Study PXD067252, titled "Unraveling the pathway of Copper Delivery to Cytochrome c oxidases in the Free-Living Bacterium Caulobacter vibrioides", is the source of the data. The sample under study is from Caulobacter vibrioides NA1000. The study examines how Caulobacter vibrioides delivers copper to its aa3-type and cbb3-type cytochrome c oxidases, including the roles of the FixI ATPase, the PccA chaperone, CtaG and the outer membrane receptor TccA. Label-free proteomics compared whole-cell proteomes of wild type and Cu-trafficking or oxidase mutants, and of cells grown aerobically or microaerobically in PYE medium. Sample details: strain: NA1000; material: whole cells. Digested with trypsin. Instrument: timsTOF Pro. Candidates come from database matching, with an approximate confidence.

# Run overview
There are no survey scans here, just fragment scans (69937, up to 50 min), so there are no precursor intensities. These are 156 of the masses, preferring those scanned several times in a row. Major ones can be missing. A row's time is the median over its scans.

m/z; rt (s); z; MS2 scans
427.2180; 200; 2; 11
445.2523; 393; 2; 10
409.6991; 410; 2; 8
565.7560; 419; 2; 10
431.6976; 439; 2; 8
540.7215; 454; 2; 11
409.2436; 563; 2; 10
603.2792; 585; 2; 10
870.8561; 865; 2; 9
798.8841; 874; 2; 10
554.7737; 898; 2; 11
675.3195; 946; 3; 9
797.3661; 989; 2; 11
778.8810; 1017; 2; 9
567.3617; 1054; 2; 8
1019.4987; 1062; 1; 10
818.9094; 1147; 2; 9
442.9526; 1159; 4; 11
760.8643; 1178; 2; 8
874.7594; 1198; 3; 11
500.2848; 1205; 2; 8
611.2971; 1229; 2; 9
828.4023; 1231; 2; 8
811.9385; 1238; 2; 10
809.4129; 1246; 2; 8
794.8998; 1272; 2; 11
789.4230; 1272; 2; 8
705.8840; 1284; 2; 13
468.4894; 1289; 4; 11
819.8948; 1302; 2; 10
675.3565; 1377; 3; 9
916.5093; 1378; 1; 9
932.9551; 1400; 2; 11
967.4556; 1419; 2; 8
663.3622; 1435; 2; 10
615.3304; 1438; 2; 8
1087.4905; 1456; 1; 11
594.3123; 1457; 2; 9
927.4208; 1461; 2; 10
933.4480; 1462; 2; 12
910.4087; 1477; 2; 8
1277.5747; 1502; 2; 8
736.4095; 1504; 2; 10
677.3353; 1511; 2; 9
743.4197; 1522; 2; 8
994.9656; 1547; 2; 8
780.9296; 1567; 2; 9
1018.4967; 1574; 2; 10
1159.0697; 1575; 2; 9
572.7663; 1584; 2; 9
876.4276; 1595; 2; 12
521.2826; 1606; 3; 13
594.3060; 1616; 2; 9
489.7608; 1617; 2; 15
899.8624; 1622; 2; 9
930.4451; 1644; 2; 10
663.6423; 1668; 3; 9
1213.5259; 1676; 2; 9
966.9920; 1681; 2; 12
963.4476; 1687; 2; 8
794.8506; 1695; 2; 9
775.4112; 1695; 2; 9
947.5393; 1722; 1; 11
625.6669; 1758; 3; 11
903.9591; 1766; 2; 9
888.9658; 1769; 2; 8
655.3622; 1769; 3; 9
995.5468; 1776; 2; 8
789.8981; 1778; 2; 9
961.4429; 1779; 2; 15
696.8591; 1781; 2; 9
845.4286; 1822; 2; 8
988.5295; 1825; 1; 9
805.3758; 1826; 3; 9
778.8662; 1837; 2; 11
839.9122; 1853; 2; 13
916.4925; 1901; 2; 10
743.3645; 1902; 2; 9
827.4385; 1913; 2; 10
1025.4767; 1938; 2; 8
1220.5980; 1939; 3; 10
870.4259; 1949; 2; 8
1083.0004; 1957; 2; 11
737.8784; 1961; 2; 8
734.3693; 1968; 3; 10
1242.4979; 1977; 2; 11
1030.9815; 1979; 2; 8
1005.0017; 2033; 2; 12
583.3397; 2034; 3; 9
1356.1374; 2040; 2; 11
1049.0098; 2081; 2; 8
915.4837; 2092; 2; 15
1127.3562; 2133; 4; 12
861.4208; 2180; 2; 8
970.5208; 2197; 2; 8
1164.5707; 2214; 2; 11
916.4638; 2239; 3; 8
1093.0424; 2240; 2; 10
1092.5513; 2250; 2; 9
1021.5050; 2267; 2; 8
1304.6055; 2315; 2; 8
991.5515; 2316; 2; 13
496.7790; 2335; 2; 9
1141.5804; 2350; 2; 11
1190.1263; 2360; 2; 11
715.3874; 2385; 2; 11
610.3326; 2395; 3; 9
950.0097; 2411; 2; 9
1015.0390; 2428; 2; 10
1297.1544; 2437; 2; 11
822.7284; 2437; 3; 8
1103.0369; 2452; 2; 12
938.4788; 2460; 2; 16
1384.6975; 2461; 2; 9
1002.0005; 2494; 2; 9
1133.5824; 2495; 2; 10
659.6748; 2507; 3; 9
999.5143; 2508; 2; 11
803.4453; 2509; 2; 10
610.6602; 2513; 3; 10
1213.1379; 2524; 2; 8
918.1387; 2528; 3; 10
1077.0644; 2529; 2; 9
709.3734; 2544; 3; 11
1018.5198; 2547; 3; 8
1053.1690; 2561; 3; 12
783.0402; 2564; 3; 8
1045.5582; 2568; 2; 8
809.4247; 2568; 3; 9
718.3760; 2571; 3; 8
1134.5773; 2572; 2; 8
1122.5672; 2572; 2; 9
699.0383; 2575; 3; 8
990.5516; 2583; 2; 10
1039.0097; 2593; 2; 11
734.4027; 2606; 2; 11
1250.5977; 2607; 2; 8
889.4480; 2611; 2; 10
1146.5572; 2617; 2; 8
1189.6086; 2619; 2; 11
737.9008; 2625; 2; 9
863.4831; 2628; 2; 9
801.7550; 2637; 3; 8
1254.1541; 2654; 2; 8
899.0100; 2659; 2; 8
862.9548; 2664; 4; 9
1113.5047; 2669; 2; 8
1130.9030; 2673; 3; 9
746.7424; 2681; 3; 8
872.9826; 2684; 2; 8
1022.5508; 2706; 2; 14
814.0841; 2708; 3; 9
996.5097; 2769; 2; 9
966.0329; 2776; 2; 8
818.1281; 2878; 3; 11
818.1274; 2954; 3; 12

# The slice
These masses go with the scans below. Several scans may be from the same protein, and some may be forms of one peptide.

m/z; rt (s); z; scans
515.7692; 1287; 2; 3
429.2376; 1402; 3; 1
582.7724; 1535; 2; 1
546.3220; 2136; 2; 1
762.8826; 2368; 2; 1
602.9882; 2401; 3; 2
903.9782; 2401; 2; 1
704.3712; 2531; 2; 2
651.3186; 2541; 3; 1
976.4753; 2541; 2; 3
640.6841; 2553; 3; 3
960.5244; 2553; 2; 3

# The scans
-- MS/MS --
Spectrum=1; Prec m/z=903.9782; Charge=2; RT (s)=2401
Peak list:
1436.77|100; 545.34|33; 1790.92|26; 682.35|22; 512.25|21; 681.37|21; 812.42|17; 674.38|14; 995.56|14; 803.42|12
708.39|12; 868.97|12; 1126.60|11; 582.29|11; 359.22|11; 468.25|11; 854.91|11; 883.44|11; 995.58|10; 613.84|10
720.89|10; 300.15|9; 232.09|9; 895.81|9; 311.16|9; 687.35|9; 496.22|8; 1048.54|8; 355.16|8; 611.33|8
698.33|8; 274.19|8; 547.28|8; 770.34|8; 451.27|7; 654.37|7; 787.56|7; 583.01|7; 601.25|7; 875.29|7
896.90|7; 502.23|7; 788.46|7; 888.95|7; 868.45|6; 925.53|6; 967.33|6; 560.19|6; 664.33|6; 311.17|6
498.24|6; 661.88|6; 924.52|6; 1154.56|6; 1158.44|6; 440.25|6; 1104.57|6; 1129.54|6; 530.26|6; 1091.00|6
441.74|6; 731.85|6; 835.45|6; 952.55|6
Likeliest peptide: ALADPNVMAHLEGLTVR
P(correct): 99%
Ions assigned:
1436.77  y13
545.34  y5
674.38  y6
995.56  y9
803.42  y15-NH3++
1126.60  y10
582.29  b6
468.25  b5
883.44  b9
300.15  internal-LAD
274.19  y2
868.45  y16++
925.53  y8 13C
664.33  b7-NH3
311.17  internal-PNV
924.52  y8

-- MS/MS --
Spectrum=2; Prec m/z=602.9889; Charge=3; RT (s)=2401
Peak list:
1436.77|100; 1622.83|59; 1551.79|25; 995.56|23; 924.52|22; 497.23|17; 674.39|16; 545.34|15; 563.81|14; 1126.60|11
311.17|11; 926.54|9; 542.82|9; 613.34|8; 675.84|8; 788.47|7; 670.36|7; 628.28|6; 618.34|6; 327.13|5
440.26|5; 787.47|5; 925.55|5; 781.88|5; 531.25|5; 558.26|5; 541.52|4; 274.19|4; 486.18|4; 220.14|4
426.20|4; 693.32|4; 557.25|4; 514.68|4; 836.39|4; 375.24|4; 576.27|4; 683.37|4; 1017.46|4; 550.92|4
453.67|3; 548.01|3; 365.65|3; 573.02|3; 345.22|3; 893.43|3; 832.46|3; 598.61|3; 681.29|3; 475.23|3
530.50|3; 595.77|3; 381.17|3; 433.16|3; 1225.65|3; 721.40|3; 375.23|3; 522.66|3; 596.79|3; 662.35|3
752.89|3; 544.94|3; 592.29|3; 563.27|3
The same neutral mass as scan 1, at another charge and at about the same time. Recurring here: that scan's y2, y5, y6, y8, y9, y10 and y13.
Likeliest peptide: ALADPNVMAHLEGLTVR
P(correct): 99%
Ions assigned:
1436.77  y13
1622.83  y15
1551.79  y14
995.56  y9
924.52  y8
674.39  y6
545.34  y5
563.81  y10++
1126.60  y10
311.17  internal-PNV
613.34  y11++
670.36  y12++
327.13  internal-DPN
787.47  y7
274.19  y2
426.20  internal-DPNV
1225.65  y11
375.23  y3

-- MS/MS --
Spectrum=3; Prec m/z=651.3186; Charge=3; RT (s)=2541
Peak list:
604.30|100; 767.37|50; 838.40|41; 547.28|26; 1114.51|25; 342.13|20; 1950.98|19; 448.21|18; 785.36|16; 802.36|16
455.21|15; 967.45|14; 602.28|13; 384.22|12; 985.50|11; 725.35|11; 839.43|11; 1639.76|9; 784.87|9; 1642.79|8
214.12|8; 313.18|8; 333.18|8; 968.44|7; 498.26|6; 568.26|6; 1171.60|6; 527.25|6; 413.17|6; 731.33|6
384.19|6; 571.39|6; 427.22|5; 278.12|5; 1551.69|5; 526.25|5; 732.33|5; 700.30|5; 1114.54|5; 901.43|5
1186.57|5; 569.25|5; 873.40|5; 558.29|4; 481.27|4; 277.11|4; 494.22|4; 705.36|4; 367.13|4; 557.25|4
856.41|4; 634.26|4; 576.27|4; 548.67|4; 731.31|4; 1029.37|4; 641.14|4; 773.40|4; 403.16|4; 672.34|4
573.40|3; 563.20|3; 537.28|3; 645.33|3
Likeliest peptide: NVVAPEDIFEAYGVDSAR
P(correct): 99%
Ions assigned:
604.30  y6
767.37  y7
838.40  y8
547.28  y5
1114.51  y10
342.13  internal-PED
448.21  y4
785.36  y14++ 13C
455.21  internal-PEDI
967.45  y9
602.28  internal-PEDIF
384.22  b4
985.50  b9
725.35  b7
1639.76  y15
784.87  y14++
214.12  b2
313.18  b3
333.18  y3
413.17  internal-APED
384.19  y7++
1551.69  y14-NH3
1114.54  b10
481.27  b5

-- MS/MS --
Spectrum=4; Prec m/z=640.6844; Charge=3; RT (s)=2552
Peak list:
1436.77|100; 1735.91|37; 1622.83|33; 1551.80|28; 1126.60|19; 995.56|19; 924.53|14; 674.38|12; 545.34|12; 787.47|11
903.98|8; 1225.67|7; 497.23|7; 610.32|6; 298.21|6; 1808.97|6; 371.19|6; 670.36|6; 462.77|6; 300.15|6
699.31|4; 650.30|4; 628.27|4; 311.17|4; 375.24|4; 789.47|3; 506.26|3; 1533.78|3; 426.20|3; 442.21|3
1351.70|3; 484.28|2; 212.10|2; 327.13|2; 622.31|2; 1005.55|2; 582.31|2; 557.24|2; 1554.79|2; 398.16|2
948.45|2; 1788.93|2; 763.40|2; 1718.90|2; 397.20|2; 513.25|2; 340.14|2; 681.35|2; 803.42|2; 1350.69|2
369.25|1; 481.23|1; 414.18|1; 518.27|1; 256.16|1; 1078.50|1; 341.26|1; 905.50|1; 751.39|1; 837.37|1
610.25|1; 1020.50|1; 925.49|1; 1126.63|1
Relative to scan 2, the neutral mass is about 113.09 Da heavier. Shared peaks include that scan's y8, y9, y10, y11, y12++, y13, y14 and y15.
Likeliest peptide: IALADPNVMAHLEGLTVR
P(correct): 99%
Ions assigned:
1436.77  y13
1735.91  y16
1622.83  y15
1551.80  y14
1126.60  y10
995.56  y9
924.53  y8
674.38  y6
545.34  y5
787.47  y7
903.98  y17++
1225.67  y11
298.21  b3
371.19  internal-ALAD
670.36  y12++
462.77  y8++
300.15  internal-LAD
650.30  internal-PNVMAH
311.17  internal-PNV
375.24  y3
1533.78  y14-H2O
426.20  internal-DPNV
442.21  internal-PNVM
484.28  b5
212.10  internal-PN
1788.93  y17-H2O
1718.90  y16-NH3
513.25  internal-PNVMA
340.14  internal-MAH
369.25  b4
256.16  internal-ALA
341.26  a4
925.49  b9

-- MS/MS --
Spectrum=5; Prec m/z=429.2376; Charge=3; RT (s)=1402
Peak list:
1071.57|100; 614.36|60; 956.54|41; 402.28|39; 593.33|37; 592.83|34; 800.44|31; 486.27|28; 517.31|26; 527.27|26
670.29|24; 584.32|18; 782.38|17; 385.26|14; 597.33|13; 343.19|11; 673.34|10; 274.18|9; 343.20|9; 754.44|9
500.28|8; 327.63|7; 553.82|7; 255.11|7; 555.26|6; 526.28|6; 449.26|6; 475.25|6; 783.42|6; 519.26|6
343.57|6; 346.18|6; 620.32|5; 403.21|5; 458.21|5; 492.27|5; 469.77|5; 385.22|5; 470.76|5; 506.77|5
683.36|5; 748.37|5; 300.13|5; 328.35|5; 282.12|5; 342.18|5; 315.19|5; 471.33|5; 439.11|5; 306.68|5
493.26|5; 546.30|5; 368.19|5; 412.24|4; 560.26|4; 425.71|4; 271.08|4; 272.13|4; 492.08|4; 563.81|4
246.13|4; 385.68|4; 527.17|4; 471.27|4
Likeliest peptide: TLDRWPDKVR
P(correct): 99%
Ions assigned:
1071.57  y8
614.36  y5
956.54  y7
402.28  y3
593.33  y9++ 13C
592.83  y9++
800.44  y6
486.27  b4
517.31  y4
584.32  y9-NH3++
385.26  y3-NH3
597.33  y5-NH3
343.19  internal-RW
274.18  y2
343.20  internal-DKV
500.28  y4-NH3
783.42  y6-NH3
458.21  internal-DRW
469.77  y7-H2O++
385.22  internal-LDR
272.13  internal-DR

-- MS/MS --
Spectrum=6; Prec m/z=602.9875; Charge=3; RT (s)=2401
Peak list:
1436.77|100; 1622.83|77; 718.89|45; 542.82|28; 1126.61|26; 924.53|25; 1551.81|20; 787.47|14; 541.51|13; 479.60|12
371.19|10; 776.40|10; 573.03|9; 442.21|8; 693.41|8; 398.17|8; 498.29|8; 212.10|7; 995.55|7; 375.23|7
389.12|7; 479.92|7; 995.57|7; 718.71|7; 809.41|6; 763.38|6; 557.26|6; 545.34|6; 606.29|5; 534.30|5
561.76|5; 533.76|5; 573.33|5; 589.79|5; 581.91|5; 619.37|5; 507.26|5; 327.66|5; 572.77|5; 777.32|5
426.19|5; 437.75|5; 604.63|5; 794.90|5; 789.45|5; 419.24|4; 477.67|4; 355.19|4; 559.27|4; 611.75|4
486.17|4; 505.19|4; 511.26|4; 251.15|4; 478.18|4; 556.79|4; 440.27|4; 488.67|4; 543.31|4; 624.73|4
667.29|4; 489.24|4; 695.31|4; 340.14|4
Same neutral mass as scan 1, at another charge and at about the same time. The peaks in common include scan 1's y5, y8, y9, y10 and y13.
Likeliest peptide: ALADPNVMAHLEGLTVR
P(correct): 99%
Ions assigned:
1436.77  y13
1622.83  y15
718.89  y13++
1126.61  y10
924.53  y8
1551.81  y14
787.47  y7
371.19  b4
776.40  y14++
442.21  internal-PNVM
398.17  internal-ADPN
498.29  y9++
212.10  internal-PN
375.23  y3
995.57  y9
545.34  y5
251.15  internal-HL
340.14  internal-MAH

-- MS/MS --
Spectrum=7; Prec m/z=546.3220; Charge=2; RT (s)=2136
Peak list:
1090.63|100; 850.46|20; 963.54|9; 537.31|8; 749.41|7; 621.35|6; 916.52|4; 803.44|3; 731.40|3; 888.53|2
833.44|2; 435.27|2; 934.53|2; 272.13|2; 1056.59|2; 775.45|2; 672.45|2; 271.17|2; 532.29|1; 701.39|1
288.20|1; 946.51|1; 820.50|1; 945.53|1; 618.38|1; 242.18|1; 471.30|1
Likeliest peptide: KLTQWFLR
P(correct): 99%
Ions assigned:
850.46  y6
963.54  y7
537.31  prec-H2O++
749.41  y5
621.35  y4
833.44  y6-NH3
435.27  y3
271.17  y2-NH3
288.20  y2
946.51  y7-NH3
945.53  y7-H2O
242.18  b2
471.30  b4

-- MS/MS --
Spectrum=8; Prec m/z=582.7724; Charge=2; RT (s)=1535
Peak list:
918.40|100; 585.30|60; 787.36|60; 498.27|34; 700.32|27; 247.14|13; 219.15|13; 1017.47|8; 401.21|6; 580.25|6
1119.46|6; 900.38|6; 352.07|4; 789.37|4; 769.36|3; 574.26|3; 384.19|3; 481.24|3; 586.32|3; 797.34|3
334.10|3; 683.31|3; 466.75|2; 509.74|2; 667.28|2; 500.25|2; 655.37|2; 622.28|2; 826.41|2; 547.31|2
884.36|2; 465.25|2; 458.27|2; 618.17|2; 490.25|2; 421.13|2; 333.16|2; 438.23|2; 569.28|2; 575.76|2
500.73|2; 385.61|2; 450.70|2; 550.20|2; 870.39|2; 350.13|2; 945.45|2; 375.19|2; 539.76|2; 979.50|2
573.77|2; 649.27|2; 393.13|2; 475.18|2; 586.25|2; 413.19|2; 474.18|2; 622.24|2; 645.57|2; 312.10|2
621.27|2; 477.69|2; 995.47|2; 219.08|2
Likeliest peptide: FVMSDSPPER
P(correct): 99%
Ions assigned:
918.40  y8
585.30  y5
787.36  y7
498.27  y4
700.32  y6
247.14  b2
219.15  a2
1017.47  y9
401.21  y3
580.25  b5
900.38  y8-H2O
769.36  y7-H2O
574.26  prec-NH3++
384.19  y3-NH3
481.24  y4-NH3
667.28  b6
500.73  y9-NH3++
450.70  y8-H2O++
573.77  prec-H2O++
649.27  b6-H2O

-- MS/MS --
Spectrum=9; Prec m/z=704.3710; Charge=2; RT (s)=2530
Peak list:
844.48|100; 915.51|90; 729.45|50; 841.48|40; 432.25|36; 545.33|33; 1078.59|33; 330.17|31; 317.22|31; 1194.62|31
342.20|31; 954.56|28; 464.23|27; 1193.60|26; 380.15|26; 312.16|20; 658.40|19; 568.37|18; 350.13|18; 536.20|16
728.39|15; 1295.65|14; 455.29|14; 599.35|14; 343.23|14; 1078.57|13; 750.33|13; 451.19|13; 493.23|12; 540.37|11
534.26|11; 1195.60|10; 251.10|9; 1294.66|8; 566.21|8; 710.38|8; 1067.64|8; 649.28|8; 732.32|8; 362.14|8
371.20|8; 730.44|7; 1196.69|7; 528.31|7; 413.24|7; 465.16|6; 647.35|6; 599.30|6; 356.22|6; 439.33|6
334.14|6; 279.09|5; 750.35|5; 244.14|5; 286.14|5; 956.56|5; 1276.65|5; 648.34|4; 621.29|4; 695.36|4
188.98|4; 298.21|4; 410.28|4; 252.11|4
Likeliest peptide: ITDYADALIDGLK
P(correct): 99%
Ions assigned:
844.48  y8
915.51  y9
729.45  y7
432.25  y4
545.33  y5
330.17  b3
317.22  y3
1193.60  y11
380.15  internal-TDY
312.16  b3-H2O
658.40  y6
350.13  internal-DYA
1078.57  y10
750.33  b7
493.23  b4
1294.66  y12
732.32  b7-H2O
371.20  internal-ADAL
528.31  y5-NH3
465.16  internal-DYAD
356.22  y7-H2O++
286.14  internal-IDG
1276.65  y12-H2O
695.36  prec-H2O++
298.21  internal-ALI
Likely also present: VLELLLEAGQPVK/2 at m/z 704.92, with b3 342.20, y3 343.23, b4 455.29, b5 568.37, y6 599.35, y7 728.39, y8 841.48, y9 954.56, y10 1067.64, y11 1196.69

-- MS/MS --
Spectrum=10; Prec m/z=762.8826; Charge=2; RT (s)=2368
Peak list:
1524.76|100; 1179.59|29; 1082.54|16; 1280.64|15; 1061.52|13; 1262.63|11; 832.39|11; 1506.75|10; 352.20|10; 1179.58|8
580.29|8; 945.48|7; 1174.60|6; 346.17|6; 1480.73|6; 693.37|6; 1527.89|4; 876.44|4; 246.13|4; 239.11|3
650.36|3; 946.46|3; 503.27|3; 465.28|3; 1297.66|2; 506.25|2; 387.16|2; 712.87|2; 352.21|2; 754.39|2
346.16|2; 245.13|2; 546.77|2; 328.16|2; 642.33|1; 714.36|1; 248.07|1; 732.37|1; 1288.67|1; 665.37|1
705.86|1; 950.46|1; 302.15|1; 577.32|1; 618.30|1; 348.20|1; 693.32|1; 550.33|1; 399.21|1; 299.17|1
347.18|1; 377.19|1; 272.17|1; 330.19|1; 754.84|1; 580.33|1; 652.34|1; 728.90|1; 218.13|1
Likeliest peptide: PFTPHLAEEAWAR
P(correct): 99%
Ions assigned:
1524.76  prec
1179.59  y10
1082.54  y9
1280.64  y11
1262.63  y11-H2O
832.39  y7
580.29  b5
945.48  y8
346.17  b3
693.37  b6
503.27  y4
387.16  internal-EAW
245.13  b2
328.16  b3-H2O
714.36  y12++
665.37  a6

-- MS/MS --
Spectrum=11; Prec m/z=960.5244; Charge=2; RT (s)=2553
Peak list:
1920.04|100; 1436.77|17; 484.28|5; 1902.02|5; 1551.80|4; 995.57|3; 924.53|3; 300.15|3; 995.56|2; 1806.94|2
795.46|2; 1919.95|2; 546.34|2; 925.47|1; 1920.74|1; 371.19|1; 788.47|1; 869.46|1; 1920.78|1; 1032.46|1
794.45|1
Same neutral mass as scan 4, at another charge and at about the same time. Shared peaks include scan 4's b5, b9, y8, y9, y13 and y14.
Likeliest peptide: IALADPNVMAHLEGLTVR
P(correct): 90%
Ions assigned:
1920.04  prec
1436.77  y13
484.28  b5
1551.80  y14
924.53  y8
300.15  internal-LAD
995.56  y9
1806.94  y17
925.47  b9
371.19  internal-ALAD
794.45  b8

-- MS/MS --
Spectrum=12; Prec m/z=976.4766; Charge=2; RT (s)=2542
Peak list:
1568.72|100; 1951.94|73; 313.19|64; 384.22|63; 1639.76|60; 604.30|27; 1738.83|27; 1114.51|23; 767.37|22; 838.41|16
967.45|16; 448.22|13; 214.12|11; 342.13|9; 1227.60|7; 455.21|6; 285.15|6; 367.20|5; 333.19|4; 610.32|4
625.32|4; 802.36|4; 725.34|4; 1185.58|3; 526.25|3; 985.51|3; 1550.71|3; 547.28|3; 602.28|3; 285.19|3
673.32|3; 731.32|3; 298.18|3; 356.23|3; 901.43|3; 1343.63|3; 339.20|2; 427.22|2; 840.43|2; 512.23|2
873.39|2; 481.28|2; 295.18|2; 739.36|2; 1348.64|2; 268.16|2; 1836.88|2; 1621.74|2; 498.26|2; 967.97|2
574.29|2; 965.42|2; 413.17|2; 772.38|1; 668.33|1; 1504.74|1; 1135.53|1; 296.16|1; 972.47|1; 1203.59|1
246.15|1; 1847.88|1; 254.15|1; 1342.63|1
Same neutral mass as scan 3, in a different charge state and at about the same time. Shared peaks include that scan's y4, y5, y6, y7, y8, y9, y10 and y15.
Likeliest peptide: NVVAPEDIFEAYGVDSAR
P(correct): 99%
Ions assigned:
1568.72  y14
1951.94  prec
313.19  b3
384.22  b4
1639.76  y15
604.30  y6
1738.83  y16
1114.51  y10
767.37  y7
838.41  y8
967.45  y9
448.22  y4
214.12  b2
342.13  internal-PED
1227.60  y11
455.21  internal-PEDI
367.20  b4-NH3
333.19  y3
610.32  b6
725.34  b7
1185.58  b11
985.51  b9
1550.71  y14-H2O
547.28  y5
602.28  internal-PEDIF
285.19  a3
731.32  internal-PEDIFE
356.23  a4
481.28  b5
295.18  b3-H2O
1348.64  b12
268.16  internal-VAP
1621.74  y15-H2O
413.17  internal-APED
1504.74  b14
296.16  b3-NH3
246.15  y2
1342.63  y12

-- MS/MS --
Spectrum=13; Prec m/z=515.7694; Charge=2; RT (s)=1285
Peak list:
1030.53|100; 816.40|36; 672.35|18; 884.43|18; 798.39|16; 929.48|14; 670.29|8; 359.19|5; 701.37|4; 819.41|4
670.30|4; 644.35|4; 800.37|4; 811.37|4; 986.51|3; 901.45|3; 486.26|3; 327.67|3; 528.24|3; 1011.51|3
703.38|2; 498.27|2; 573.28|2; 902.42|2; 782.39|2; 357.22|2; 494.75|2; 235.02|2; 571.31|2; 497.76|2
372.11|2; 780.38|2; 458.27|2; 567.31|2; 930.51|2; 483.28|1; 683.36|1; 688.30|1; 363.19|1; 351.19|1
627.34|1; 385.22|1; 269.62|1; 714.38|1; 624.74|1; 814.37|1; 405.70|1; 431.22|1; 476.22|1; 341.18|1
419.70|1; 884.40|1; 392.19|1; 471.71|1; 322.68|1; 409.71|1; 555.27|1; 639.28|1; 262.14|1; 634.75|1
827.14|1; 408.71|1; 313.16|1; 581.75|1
Relative to scan 5, the neutral mass is about 255.17 Da lighter. The peaks in common include that scan's b4. Moved by the same mass: that scan's y4 to 262.14 (y2 here), y5 to 359.19 (y3 here), y7 to 701.37 (y5 here), y8 to 816.40 (y6 here).
Likeliest peptide: TLDRWPDK
P(correct): 99%
Ions assigned:
1030.53  prec
816.40  y6
672.35  b5
884.43  b7
798.39  y6-H2O
929.48  y7
359.19  y3
701.37  y5
644.35  a5
486.26  b4
327.67  b5-H2O++
528.24  y4-NH3
458.27  a4
683.36  y5-H2O
351.19  y5++
341.18  y3-H2O
555.27  internal-DRWP
262.14  y2
408.71  y6++

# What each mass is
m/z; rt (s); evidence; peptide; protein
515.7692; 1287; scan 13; TLDRWPDK; leuS
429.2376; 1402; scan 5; TLDRWPDKVR; leuS
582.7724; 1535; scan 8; FVMSDSPPER; leuS
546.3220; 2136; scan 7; KLTQWFLR; leuS
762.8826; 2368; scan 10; PFTPHLAEEAWAR; leuS
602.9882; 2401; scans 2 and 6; ALADPNVMAHLEGLTVR; leuS
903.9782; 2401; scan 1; ALADPNVMAHLEGLTVR; leuS
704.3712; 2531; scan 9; ITDYADALIDGLK; leuS
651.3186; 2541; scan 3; NVVAPEDIFEAYGVDSAR; leuS
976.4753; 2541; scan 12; NVVAPEDIFEAYGVDSAR; leuS
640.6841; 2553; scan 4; IALADPNVMAHLEGLTVR; leuS
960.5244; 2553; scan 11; IALADPNVMAHLEGLTVR; leuS

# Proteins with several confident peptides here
- Scans 1, 2, 3, 4, 5, 6, 7, 8, 9, 10, 11, 12 and 13: 9 peptides of Leucine--tRNA ligase (leuS, B8GW27). These scans cover residues 187-217, 630-647, 649-658, 764-776 and 829-846 of its 861 residues.